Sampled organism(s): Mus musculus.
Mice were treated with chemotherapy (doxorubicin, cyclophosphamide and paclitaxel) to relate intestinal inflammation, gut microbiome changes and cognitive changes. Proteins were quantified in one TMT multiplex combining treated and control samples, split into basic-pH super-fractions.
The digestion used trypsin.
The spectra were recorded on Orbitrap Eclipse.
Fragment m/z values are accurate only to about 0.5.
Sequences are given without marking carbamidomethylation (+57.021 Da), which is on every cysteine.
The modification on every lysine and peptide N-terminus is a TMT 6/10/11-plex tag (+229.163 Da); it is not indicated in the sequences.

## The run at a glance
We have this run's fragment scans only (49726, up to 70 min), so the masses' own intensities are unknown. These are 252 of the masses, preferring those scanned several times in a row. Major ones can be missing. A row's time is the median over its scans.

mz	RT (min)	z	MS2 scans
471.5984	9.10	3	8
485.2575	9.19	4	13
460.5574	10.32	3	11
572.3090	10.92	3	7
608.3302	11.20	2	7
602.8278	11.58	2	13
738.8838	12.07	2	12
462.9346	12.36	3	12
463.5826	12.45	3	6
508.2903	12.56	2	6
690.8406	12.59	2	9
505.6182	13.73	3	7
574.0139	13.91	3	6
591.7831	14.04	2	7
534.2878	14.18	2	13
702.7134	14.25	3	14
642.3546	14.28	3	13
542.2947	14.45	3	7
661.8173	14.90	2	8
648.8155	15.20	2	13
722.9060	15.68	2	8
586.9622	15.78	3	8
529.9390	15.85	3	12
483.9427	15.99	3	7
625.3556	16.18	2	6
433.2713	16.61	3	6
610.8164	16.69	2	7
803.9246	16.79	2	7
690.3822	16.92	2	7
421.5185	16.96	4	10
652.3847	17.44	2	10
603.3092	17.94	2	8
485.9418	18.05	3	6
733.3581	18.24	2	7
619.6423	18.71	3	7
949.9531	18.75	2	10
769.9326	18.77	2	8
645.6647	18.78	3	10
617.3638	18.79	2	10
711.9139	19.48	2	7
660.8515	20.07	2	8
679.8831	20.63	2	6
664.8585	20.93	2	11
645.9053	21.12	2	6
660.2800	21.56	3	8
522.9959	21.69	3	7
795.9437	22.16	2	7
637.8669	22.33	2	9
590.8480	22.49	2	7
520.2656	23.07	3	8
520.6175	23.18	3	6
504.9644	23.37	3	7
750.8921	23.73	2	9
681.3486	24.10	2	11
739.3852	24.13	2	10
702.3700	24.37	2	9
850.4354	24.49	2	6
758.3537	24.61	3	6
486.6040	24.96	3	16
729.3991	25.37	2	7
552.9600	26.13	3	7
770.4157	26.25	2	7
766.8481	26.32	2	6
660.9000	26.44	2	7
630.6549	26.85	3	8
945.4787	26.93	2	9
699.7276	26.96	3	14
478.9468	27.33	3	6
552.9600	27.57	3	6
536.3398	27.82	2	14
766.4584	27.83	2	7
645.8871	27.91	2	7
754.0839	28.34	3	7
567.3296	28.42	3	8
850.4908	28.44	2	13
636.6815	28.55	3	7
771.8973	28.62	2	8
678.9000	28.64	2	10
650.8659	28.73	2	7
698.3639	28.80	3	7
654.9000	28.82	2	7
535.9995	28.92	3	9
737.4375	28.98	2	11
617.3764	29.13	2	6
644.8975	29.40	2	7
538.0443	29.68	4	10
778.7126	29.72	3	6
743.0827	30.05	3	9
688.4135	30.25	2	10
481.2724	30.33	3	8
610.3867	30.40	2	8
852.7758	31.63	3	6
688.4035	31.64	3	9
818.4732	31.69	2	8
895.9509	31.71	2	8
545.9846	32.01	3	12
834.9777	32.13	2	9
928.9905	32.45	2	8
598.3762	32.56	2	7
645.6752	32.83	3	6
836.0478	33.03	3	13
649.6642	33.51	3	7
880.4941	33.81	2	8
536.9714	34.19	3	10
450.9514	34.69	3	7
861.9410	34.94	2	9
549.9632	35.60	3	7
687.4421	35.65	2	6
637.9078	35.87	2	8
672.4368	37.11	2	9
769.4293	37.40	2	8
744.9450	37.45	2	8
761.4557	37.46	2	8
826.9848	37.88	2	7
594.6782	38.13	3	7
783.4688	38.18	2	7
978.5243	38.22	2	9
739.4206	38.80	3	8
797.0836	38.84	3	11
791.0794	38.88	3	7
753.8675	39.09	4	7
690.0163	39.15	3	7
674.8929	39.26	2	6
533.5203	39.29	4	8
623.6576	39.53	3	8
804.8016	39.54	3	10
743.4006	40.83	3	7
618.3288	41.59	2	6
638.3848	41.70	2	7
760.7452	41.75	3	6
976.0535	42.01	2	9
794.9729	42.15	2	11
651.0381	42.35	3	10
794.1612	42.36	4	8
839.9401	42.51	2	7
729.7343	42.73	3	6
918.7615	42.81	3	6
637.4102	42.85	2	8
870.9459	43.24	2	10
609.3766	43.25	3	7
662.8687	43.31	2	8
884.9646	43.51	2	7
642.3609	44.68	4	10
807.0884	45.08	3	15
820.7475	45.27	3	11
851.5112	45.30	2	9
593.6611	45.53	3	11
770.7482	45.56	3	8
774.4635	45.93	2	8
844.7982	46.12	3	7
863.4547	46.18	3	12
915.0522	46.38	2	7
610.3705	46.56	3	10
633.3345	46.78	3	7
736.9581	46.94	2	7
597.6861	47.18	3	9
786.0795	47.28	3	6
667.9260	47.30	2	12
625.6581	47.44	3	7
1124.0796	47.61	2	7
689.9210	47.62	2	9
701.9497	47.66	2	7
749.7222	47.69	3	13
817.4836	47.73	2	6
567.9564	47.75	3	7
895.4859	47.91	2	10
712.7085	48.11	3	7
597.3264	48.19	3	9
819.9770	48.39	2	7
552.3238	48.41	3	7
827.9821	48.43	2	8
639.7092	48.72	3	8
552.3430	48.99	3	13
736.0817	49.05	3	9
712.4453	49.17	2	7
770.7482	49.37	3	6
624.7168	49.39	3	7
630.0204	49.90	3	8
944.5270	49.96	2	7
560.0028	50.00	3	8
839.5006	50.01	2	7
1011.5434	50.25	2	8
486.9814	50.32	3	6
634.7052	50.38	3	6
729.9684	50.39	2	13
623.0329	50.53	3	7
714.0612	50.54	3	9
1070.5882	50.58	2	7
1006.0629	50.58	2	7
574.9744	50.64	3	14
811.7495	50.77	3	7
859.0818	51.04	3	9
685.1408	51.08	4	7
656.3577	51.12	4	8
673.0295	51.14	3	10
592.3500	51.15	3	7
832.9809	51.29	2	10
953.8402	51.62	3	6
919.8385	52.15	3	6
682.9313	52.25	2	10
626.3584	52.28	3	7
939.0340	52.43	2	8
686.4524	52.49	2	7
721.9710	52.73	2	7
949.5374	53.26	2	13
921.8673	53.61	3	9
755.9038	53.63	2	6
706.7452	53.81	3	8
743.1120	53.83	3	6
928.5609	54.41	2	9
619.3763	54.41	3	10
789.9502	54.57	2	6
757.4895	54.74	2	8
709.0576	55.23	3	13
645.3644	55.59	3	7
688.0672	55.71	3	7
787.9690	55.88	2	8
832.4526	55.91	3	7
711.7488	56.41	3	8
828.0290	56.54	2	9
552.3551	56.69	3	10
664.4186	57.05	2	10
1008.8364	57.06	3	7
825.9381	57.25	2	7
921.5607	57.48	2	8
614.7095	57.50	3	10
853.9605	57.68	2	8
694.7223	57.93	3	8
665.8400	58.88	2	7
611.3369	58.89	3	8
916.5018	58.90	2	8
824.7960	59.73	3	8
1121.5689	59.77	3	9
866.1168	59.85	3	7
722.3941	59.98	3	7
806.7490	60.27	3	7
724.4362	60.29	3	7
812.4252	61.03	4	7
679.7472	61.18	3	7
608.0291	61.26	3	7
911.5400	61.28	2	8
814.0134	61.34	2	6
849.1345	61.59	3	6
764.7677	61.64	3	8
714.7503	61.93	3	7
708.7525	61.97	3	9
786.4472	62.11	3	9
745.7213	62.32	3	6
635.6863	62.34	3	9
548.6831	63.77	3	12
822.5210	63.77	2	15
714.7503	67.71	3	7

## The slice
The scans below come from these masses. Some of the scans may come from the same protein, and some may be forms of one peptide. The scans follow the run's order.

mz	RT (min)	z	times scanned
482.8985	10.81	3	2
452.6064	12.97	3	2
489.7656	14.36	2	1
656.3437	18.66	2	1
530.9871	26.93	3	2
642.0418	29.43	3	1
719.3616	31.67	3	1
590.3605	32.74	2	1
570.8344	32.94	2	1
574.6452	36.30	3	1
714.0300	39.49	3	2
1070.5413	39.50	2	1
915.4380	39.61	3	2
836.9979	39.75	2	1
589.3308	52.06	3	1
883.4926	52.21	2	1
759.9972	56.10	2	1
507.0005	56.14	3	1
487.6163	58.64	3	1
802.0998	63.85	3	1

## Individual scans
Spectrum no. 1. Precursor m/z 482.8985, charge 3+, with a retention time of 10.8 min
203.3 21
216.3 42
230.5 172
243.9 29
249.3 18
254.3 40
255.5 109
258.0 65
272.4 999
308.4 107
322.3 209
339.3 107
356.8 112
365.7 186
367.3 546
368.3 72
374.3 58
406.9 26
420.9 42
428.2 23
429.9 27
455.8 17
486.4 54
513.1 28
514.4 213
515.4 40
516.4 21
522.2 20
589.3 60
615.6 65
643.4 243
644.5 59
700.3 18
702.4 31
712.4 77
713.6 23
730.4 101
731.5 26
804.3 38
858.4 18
Fragment ions:
y2+: 272.4
y5+: 589.3
y7+: 804.3
b1+: 367.3
b2+: 514.4
b3+: 643.4
b3++: 322.3
b4+: 730.4
b4++: 365.7
b5+: 858.4
b5++: 429.9
b4-H2O+: 712.4
b4-H2O++: 356.8
a1+: 339.3
a2+: 486.4
b1+ isotope: 368.3
b2+ isotope: 515.4
b3+ isotope: 644.5
b4-H2O+ isotope: 713.6
b4+ isotope: 731.5
Proposed sequence: HFESQSDDPR
Assignment confidence: 99%
Source protein: Caspase-7 (Casp7, P97864)

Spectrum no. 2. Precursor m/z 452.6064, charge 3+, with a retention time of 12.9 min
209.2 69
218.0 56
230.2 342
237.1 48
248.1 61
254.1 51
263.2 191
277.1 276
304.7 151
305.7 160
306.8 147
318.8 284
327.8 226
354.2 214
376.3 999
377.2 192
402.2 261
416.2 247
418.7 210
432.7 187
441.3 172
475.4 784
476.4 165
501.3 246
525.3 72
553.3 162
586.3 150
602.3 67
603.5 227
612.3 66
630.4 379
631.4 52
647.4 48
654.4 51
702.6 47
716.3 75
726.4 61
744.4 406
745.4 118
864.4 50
Fragment ions:
y1+: 376.3
y2+: 475.4
y3+: 603.5
y4+: 702.6
y5++: 402.2
b2+: 416.2
b3+: 553.3
b3++: 277.1
b4+: 654.4
b4++: 327.8
b6++: 441.3
y3-NH3+: 586.3
b4-H2O++: 318.8
b6-NH3+: 864.4
a3+: 525.3
y2+ isotope: 476.4
Proposed sequence: GEHTVQVK
Assignment confidence: 99%
Source protein: Structural maintenance of chromosomes flexible hinge domain-containing protein 1 (Smchd1, Q6P5D8)

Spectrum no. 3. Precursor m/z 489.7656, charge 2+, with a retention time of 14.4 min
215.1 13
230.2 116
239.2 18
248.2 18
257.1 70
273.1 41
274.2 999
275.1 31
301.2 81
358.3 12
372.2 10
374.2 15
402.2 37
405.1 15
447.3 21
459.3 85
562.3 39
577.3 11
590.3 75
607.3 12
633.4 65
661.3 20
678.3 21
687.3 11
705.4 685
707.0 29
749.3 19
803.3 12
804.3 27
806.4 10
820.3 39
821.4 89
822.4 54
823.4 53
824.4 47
Fragment ions:
y2+: 274.2
y6+: 678.3
b1+: 301.2
b2+: 402.2
b3+: 459.3
b4+: 590.3
b5+: 705.4
b6+: 804.3
y2-NH3+: 257.1
y6-NH3+: 661.3
b5-H2O+: 687.3
a1+: 273.1
a4+: 562.3
Proposed sequence: ATGMDVR
Assignment confidence: 99%
Source protein: Caspase-7 (Casp7, P97864)

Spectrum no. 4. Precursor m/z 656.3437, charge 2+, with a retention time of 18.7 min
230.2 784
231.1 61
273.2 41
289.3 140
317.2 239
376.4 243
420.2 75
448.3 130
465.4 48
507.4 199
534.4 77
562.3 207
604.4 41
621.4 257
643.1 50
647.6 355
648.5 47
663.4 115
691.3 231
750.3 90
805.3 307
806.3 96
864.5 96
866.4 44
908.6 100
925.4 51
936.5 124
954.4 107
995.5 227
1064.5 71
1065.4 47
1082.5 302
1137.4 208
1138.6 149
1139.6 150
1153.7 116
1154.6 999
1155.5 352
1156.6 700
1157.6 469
Fragment ions:
y1+: 376.4
y2+: 507.4
y3+: 621.4
y4+: 750.3
y5+: 864.5
y6+: 995.5
b1+: 317.2
b2+: 448.3
b3+: 562.3
b4+: 691.3
b5+: 805.3
b6+: 936.5
y3-NH3+: 604.4
a1+: 289.3
a2+: 420.2
a3+: 534.4
precursor-H2O++: 647.6
b5+ isotope: 806.3
Proposed sequence: SMNENMK
Assignment confidence: 99%
Source protein: Plasminogen receptor (KT) (Plgrkt, Q9D3P8)

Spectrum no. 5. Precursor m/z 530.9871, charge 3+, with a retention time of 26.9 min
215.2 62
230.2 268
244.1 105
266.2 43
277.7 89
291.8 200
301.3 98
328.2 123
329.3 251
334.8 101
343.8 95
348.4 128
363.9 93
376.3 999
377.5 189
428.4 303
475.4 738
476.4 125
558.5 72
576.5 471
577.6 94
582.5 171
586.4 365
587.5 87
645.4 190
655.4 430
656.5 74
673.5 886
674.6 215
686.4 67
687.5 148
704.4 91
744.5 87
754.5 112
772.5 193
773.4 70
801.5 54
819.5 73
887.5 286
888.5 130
Fragment ions:
y1+: 376.3
y2+: 475.4
y3+: 576.5
y4+: 704.4
y5+: 819.5
b1+: 329.3
b6+: 772.5
b7+: 887.5
y3-H2O+: 558.5
y4-H2O+: 686.4
y4-NH3+: 687.5
y5-H2O+: 801.5
b6-H2O+: 754.5
a1+: 301.3
y1+ isotope: 377.5
y2+ isotope: 476.4
y3+ isotope: 577.6
b6+ isotope: 773.4
b7+ isotope: 888.5
Proposed sequence: VATASLDQTVK
Assignment confidence: 99%
Source protein: WD repeat-containing protein 18 (Wdr18, Q4VBE8)

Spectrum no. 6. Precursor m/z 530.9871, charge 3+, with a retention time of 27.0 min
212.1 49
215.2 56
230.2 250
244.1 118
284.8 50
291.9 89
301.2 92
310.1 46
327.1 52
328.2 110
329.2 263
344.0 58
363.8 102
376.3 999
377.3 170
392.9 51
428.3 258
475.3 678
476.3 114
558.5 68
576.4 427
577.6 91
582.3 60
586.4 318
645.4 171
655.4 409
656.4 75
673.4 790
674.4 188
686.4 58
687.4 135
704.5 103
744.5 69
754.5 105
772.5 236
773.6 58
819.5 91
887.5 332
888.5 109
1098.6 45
The same precursor as scan 5 and at about the same time. Recurring here: that scan's b1+, b6+, b7+, y1+, y2+, y3+, y4+ and y5+.
Fragment ions:
y1+: 376.3
y2+: 475.3
y3+: 576.4
y4+: 704.5
y5+: 819.5
b1+: 329.2
b6+: 772.5
b7+: 887.5
y3-H2O+: 558.5
y4-H2O+: 686.4
y4-NH3+: 687.4
b6-H2O+: 754.5
b9-H2O+: 1098.6
a1+: 301.2
a6+: 744.5
y1+ isotope: 377.3
y2+ isotope: 476.3
y3+ isotope: 577.6
b6+ isotope: 773.6
b7+ isotope: 888.5
Proposed sequence: VATASLDQTVK
Assignment confidence: 99%
Source protein: WD repeat-containing protein 18 (Wdr18, Q4VBE8)

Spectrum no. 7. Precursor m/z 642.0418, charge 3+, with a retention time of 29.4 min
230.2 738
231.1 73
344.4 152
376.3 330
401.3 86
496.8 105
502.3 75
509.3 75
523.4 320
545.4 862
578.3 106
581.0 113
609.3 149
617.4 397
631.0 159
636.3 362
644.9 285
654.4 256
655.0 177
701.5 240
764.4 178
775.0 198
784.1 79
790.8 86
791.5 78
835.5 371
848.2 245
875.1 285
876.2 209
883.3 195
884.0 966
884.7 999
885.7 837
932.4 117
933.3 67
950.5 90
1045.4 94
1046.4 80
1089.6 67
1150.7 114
Fragment ions:
y1+: 376.3
y2+: 523.4
y5+: 764.4
y6+: 835.5
y7+: 950.5
y8++: 654.4
y11++: 790.8
b1+: 344.4
b2+: 401.3
b3+: 502.3
b4+: 617.4
b6+: 1089.6
b6++: 545.4
b7++: 581.0
b8++: 609.3
b9++: 644.9
b10++: 701.5
b11++: 775.0
Proposed sequence: NGTDKDAGALFK
Assignment confidence: 99%
Source protein: Caspase-7 (Casp7, P97864)

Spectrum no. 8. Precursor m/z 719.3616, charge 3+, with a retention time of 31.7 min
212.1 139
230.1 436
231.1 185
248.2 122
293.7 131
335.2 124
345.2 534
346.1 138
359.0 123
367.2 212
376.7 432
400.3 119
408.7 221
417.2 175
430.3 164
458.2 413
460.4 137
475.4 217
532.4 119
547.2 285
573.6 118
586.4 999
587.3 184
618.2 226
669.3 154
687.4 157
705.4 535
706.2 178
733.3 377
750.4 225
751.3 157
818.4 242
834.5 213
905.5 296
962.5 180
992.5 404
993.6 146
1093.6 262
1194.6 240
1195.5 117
Fragment ions:
y5+: 547.2
y6+: 618.2
y7+: 705.4
y8+: 818.4
y9+: 905.5
y10+: 992.5
y11+: 1093.6
y12+: 1194.6
b1+: 345.2
b2+: 458.2
b3+: 586.4
b3++: 293.7
b4+: 733.3
b4++: 367.2
b5+: 834.5
b6+: 962.5
b7++: 532.4
y7-H2O+: 687.4
a2+: 430.3
b3+ isotope: 587.3
y7+ isotope: 706.2
y10+ isotope: 993.6
y12+ isotope: 1195.5
Proposed sequence: DIQM[Oxidation]TQTTSSLSASLGDR
Assignment confidence: 99%
Source protein: Ig-like domain-containing protein (I6L991)

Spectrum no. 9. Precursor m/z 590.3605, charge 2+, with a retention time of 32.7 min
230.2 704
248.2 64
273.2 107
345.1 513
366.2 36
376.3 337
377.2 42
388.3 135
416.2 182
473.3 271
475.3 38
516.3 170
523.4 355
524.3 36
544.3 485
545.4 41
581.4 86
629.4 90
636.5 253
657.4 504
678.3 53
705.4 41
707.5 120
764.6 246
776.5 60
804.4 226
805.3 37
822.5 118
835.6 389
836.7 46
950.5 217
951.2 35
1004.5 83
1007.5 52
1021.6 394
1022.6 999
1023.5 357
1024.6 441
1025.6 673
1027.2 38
Compared with scan 7, the neutral mass is about 744.40 Da lighter. Recurring here: that scan's y1+, y2+, y5+ and y6+. Moved by the same mass: that scan's b6+ to 345.1 (b1+ here).
Fragment ions:
y1+: 376.3
y2+: 523.4
y3+: 636.5
y4+: 707.5
y5+: 764.6
y6+: 835.6
b1+: 345.1
b2+: 416.2
b3+: 473.3
b4+: 544.3
b5+: 657.4
b6+: 804.4
a2+: 388.3
a4+: 516.3
a5+: 629.4
a6+: 776.5
precursor-H2O++: 581.4
y1+ isotope: 377.2
y2+ isotope: 524.3
b4+ isotope: 545.4
b6+ isotope: 805.3
y6+ isotope: 836.7
Proposed sequence: DAGALFK
Assignment confidence: 99%
Source protein: Caspase-7 (Casp7, P97864)

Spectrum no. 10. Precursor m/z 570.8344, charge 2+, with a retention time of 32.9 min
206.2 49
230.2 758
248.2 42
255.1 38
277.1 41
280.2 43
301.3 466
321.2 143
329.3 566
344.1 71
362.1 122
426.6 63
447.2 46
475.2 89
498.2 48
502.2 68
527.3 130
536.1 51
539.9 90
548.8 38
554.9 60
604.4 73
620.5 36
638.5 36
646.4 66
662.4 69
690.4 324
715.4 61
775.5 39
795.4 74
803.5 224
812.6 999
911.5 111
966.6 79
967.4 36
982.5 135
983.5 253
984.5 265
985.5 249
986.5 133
Fragment ions:
y5+: 715.4
y6+: 812.6
b1+: 329.3
b3+: 527.3
b4+: 690.4
b5+: 803.5
b6+: 966.6
y2-NH3+: 321.2
y6-NH3+: 795.4
a1+: 301.3
a4+: 662.4
a5+: 775.5
b6+ isotope: 967.4
Proposed sequence: VPTYLYR
Assignment confidence: 99%
Source protein: Caspase-7 (Casp7, P97864)

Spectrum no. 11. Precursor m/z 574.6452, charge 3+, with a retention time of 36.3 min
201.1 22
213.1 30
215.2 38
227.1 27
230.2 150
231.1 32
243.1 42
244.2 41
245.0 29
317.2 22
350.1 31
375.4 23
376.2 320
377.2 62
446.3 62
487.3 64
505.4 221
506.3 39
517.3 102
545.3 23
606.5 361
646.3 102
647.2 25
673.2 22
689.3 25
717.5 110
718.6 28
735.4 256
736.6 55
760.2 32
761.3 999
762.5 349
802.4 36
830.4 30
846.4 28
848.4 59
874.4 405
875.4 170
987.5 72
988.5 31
Fragment ions:
y1+: 376.2
y2+: 505.4
y3+: 606.5
y4+: 735.4
y5+: 848.4
b1+: 317.2
b2+: 446.3
b3+: 517.3
b4+: 646.3
b5+: 761.3
b6+: 874.4
b7+: 987.5
y2-H2O+: 487.3
y4-H2O+: 717.5
y1+ isotope: 377.2
y2+ isotope: 506.3
b4+ isotope: 647.2
y4-H2O+ isotope: 718.6
y4+ isotope: 736.6
b5+ isotope: 762.5
b6+ isotope: 875.4
b7+ isotope: 988.5
Proposed sequence: SEAEDILETEK
Assignment confidence: 99%
Source protein: Plasminogen receptor (KT) (Plgrkt, Q9D3P8)

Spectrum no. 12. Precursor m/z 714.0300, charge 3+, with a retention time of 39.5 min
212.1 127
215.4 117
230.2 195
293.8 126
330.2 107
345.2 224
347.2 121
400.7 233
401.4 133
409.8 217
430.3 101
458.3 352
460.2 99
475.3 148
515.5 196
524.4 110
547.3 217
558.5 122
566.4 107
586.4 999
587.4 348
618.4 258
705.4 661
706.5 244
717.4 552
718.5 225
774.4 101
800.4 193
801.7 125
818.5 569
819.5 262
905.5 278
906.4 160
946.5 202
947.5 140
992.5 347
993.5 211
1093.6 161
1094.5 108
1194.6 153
Compared with scan 8, the neutral mass is about 15.99 Da lighter. The peaks in common include scan 8's b3++, y5+, y6+, y7+, y9+, y10+, y11+ and y12+. Shifted by that mass, divided by the ion's charge: scan 8's b4+ to 717.4, b6+ to 946.5, b7++ to 524.4.
Fragment ions:
y3+: 347.2
y4+: 460.2
y5+: 547.3
y6+: 618.4
y7+: 705.4
y9+: 905.5
y10+: 992.5
y11+: 1093.6
y12+: 1194.6
b1+: 345.2
b2+: 458.3
b3+: 586.4
b3++: 293.8
b4+: 717.4
b6+: 946.5
b7++: 524.4
y3-NH3+: 330.2
a2+: 430.3
a3+: 558.5
y8++ or b5++: 409.8
b5-H2O+ or y8-H2O+: 800.4
y8+ or b5+: 818.5
b3+ isotope: 587.4
y7+ isotope: 706.5
y9+ isotope: 906.4
b6+ isotope: 947.5
y10+ isotope: 993.5
y11+ isotope: 1094.5
Proposed sequence: DIQMTQTTSSLSASLGDR
Assignment confidence: 99%
Source protein: Ig-like domain-containing protein (I6L991)

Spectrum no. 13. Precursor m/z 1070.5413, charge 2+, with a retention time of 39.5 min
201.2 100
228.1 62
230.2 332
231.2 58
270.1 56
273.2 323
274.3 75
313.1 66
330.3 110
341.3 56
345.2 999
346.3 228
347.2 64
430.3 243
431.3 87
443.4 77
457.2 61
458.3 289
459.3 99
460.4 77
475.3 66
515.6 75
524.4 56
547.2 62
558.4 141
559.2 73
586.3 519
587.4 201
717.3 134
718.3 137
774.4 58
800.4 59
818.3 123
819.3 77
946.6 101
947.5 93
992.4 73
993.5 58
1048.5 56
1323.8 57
Same neutral mass as scan 12, at another charge and at about the same time. The peaks in common include that scan's b1+, b2+, b3+, b4+, b6+ and y10+.
Fragment ions:
y10+: 992.4
b1+: 345.2
b2+: 458.3
b3+: 586.3
b4+: 717.3
b6+: 946.6
y2-NH3+: 273.2
y3-NH3+: 330.3
y4-NH3+: 443.4
a2+: 430.3
a3+: 558.4
y8+ or b5+: 818.3
b2+ isotope: 459.3
b3+ isotope: 587.4
y10+ isotope: 993.5
Proposed sequence: DIQMTQTTSSLSASLGDR
Assignment confidence: 98%
Source protein: Ig-like domain-containing protein (I6L991)

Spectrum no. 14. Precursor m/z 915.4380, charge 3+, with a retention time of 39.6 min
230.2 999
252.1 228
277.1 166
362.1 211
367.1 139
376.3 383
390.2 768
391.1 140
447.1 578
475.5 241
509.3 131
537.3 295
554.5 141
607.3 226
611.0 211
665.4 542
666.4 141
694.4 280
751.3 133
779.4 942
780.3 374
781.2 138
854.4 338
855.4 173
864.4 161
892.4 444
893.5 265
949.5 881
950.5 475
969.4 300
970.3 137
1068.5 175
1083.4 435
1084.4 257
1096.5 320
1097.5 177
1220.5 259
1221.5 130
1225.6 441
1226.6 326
Fragment ions:
y1+: 376.3
y3+: 607.3
y4+: 694.4
y5+: 854.4
y6+: 969.4
y7+: 1083.4
y8+: 1220.5
y8++: 611.0
b1+: 390.2
b2+: 537.3
b3+: 665.4
b4+: 779.4
b5+: 892.4
b6+: 949.5
b7+: 1096.5
b8+: 1225.6
a1+: 362.1
a2+: 509.3
a5+: 864.4
a7+: 1068.5
b1+ isotope: 391.1
b3+ isotope: 666.4
b4+ isotope: 780.3
y5+ isotope: 855.4
b5+ isotope: 893.5
b6+ isotope: 950.5
y6+ isotope: 970.3
y7+ isotope: 1084.4
b7+ isotope: 1097.5
y8+ isotope: 1221.5
b8+ isotope: 1226.6
Proposed sequence: CFQNLGFEVTVHNDCSCAK
Assignment confidence: 99%
Source protein: Caspase-7 (Casp7, P97864)

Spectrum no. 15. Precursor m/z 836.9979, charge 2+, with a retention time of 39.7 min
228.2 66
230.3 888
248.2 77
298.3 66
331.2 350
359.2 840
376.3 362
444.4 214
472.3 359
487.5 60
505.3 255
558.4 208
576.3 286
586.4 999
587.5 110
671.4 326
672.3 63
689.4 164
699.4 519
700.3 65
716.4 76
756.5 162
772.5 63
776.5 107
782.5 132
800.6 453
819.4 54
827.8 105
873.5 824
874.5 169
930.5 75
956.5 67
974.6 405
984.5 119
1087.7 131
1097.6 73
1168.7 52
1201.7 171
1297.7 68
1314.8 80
Fragment ions:
y1+: 376.3
y2+: 505.3
y3+: 576.3
y4+: 689.4
y5+: 776.5
y6+: 873.5
y7+: 974.6
y8+: 1087.7
y9+: 1201.7
y10+: 1314.8
b1+: 359.2
b2+: 472.3
b3+: 586.4
b4+: 699.4
b5+: 800.6
b7+: 984.5
b8+: 1097.6
b9+: 1168.7
b5-H2O+: 782.5
a1+: 331.2
a2+: 444.4
a5+: 772.5
a3+ or y3-H2O+: 558.4
a4+ or y4-H2O+: 671.4
precursor-H2O++: 827.8
b3+ isotope: 587.5
b4+ isotope: 700.3
y6+ isotope: 874.5
Proposed sequence: EINITPSLAEK
Assignment confidence: 99%
Source protein: Structural maintenance of chromosomes flexible hinge domain-containing protein 1 (Smchd1, Q6P5D8)

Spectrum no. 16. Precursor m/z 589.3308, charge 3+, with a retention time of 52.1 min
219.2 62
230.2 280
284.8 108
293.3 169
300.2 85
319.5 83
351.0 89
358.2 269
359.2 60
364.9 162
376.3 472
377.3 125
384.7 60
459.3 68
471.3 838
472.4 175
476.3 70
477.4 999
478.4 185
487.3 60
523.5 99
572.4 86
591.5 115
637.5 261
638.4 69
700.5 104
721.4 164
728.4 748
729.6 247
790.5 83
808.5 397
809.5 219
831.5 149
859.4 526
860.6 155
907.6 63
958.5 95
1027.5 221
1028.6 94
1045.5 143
Fragment ions:
y1+: 376.3
y2+: 477.4
y4+: 721.4
y5+: 808.5
y6+: 907.6
b1+: 358.2
b2+: 471.3
b3++: 284.8
b4+: 728.4
b4++: 364.9
b5+: 859.4
b6+: 958.5
b7+: 1045.5
b7++: 523.5
y2-H2O+: 459.3
y3-H2O+: 572.4
b7-H2O+: 1027.5
b1+ isotope: 359.2
y1+ isotope: 377.3
b2+ isotope: 472.4
y2+ isotope: 478.4
b4+ isotope: 729.6
y5+ isotope: 809.5
b5+ isotope: 860.6
b7-H2O+ isotope: 1028.6
Proposed sequence: QIPCMVSMLTK
Assignment confidence: 99%
Source protein: Caspase-7 (Casp7, P97864)

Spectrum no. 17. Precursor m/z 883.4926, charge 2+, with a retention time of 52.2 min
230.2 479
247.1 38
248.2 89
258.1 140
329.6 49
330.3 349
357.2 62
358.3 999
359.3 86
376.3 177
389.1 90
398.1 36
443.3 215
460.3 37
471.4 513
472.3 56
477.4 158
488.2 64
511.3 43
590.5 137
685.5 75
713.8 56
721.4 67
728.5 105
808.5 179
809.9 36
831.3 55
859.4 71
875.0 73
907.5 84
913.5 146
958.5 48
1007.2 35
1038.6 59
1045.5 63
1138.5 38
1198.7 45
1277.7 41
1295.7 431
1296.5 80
The same neutral mass as scan 16, in a different charge state and at about the same time. The peaks in common include that scan's b5+, b6+, b7+, y1+, y2+, y4+, y5+ and y6+.
Fragment ions:
y1+: 376.3
y2+: 477.4
y3+: 590.5
y4+: 721.4
y5+: 808.5
y6+: 907.5
y7+: 1038.6
y8+: 1198.7
y9+: 1295.7
b1+: 358.3
b2+: 471.4
b4+: 728.5
b5+: 859.4
b6+: 958.5
b7+: 1045.5
y2-NH3+: 460.3
y9-H2O+: 1277.7
a1+: 330.3
a2+: 443.3
a5+: 831.3
b1+ isotope: 359.3
b2+ isotope: 472.3
y9+ isotope: 1296.5
Proposed sequence: QIPCMVSMLTK
Assignment confidence: 99%
Source protein: Caspase-7 (Casp7, P97864)

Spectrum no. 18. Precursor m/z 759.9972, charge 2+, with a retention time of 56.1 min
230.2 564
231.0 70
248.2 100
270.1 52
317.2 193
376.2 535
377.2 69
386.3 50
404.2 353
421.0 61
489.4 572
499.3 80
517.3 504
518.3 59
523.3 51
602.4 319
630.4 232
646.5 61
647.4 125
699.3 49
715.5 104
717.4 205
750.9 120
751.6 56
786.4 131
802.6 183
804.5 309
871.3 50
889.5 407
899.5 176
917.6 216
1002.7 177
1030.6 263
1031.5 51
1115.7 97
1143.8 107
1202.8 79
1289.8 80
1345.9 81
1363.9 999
Fragment ions:
y3+: 602.4
y4+: 715.5
y5+: 802.6
y6+: 889.5
y7+: 1002.7
y8+: 1115.7
y9+: 1202.8
b1+: 317.2
b2+: 404.2
b3+: 517.3
b4+: 630.4
b5+: 717.4
b6+: 804.5
b7+: 917.6
b8+: 1030.6
b9+: 1143.8
b2-H2O+: 386.3
b3-H2O+: 499.3
b6-H2O+: 786.4
b7-H2O+: 899.5
a2+ or y1+: 376.2
y2+ or a3+: 489.4
precursor-H2O++: 750.9
b3+ isotope: 518.3
b8+ isotope: 1031.5
Proposed sequence: SSIISSILLK
Assignment confidence: 99%
Source protein: Caspase-7 (Casp7, P97864)

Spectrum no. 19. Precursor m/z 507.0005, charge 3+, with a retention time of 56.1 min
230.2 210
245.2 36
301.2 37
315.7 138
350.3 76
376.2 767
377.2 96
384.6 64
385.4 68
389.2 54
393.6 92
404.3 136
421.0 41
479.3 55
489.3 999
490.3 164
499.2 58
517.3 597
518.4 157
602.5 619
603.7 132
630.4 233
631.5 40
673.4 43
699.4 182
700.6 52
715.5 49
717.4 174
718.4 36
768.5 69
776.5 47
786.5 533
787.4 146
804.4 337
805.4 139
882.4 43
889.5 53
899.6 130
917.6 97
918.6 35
Same neutral mass as scan 18, in a different charge state and at about the same time. Recurring here: that scan's b3+, b4+, b5+, b6+, b7+, y3+, y4+ and y6+.
Fragment ions:
y1+: 376.2
y2+: 489.3
y2++: 245.2
y3+: 602.5
y4+: 715.5
y6+: 889.5
b2+: 404.3
b3+: 517.3
b4+: 630.4
b4++: 315.7
b5+: 717.4
b6+: 804.4
b7+: 917.6
b5-H2O+: 699.4
b5-H2O++: 350.3
b6-H2O+: 786.5
b7-H2O+: 899.6
y1+ isotope: 377.2
y2+ isotope: 490.3
b3+ isotope: 518.4
b4+ isotope: 631.5
b5+ isotope: 718.4
b6-H2O+ isotope: 787.4
b6+ isotope: 805.4
b7+ isotope: 918.6
Proposed sequence: SSIISSILLK
Assignment confidence: 99%
Source protein: Caspase-7 (Casp7, P97864)

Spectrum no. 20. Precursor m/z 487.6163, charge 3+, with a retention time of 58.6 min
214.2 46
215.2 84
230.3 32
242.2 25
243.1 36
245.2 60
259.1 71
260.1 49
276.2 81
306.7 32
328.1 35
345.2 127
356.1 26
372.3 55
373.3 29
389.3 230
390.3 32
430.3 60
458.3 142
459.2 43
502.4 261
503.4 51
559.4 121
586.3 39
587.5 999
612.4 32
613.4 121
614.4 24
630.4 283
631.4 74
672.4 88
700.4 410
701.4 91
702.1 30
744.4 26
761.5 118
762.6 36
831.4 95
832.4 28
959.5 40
Fragment ions:
y2+: 276.2
y3+: 389.3
y4+: 502.4
y5+: 630.4
y6+: 761.5
b1+: 345.2
b2+: 458.3
b3+: 587.5
b4+: 700.4
b5+: 831.4
b6+: 959.5
y5-H2O+: 612.4
y5-NH3+: 613.4
a2+: 430.3
a4+: 672.4
y3+ isotope: 390.3
b2+ isotope: 459.2
y4+ isotope: 503.4
y5-NH3+ isotope: 614.4
y5+ isotope: 631.4
b4+ isotope: 701.4
y6+ isotope: 762.6
b5+ isotope: 832.4
Proposed sequence: DLEIMQILTR
Assignment confidence: 99%
Source protein: Caspase-7 (Casp7, P97864)

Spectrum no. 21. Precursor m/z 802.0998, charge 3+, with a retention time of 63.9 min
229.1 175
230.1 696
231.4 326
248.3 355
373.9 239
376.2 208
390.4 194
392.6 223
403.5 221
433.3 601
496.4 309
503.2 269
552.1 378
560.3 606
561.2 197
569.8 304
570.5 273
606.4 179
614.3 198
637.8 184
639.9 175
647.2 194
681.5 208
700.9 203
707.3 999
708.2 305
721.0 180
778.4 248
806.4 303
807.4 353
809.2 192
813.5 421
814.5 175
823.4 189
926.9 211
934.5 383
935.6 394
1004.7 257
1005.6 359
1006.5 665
Fragment ions:
y1+: 376.2
y2+: 433.3
y3+: 570.5
y5+: 813.5
b4+: 707.3
b5+: 806.4
b6+: 934.5
b7+: 1005.6
b9++: 639.9
y4-H2O+: 681.5
a5+: 778.4
b3+ or b8++: 560.3
b4+ isotope: 708.2
y5+ isotope: 814.5
Proposed sequence: GSWFVQALCSILNEHGK
Assignment confidence: 99%
Source protein: Caspase-7 (Casp7, P97864)

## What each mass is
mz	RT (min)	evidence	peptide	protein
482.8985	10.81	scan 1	HFESQSDDPR	Casp7
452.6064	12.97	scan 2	GEHTVQVK	Smchd1
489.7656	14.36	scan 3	ATGMDVR	Casp7
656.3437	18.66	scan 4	SMNENMK	Plgrkt
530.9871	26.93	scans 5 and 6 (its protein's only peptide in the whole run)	VATASLDQTVK	Wdr18 (rests on one peptide)
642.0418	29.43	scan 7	NGTDKDAGALFK	Casp7
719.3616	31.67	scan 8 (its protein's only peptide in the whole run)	DIQM[Oxidation]TQTTSSLSASLGDR	Ig-like domain-containing protein (I6L991) (rests on one peptide)
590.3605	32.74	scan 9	DAGALFK	Casp7
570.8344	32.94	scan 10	VPTYLYR	Casp7
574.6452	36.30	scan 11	SEAEDILETEK	Plgrkt
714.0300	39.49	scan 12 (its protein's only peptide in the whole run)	DIQMTQTTSSLSASLGDR	Ig-like domain-containing protein (I6L991) (rests on one peptide)
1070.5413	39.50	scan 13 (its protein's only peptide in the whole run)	DIQMTQTTSSLSASLGDR	Ig-like domain-containing protein (I6L991) (rests on one peptide)
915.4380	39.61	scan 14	CFQNLGFEVTVHNDCSCAK	Casp7
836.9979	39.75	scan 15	EINITPSLAEK	Smchd1
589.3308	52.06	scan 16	QIPCMVSMLTK	Casp7
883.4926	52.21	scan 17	QIPCMVSMLTK	Casp7
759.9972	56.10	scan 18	SSIISSILLK	Casp7
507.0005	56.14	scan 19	SSIISSILLK	Casp7
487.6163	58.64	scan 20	DLEIMQILTR	Casp7
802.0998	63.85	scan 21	GSWFVQALCSILNEHGK	Casp7

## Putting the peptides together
- Scans 1, 3, 7, 9, 10, 14, 16, 17, 18, 19, 20 and 21: 10 peptides of Caspase-7 (Casp7, P97864). These scans cover residues 29-38, 55-61, 81-118, 238-264, 272-281 and 287-297 of its 303 residues.
- Scans 2 and 15: 2 peptides of Structural maintenance of chromosomes flexible hinge domain-containing protein 1 (Smchd1, Q6P5D8). These scans cover residues 1081-1091 and 1338-1345 of its 2007 residues.
- Scans 4 and 11: 2 peptides of Plasminogen receptor (KT) (Plgrkt, Q9D3P8). These scans cover residues 8-14 and 108-118 of its 147 residues.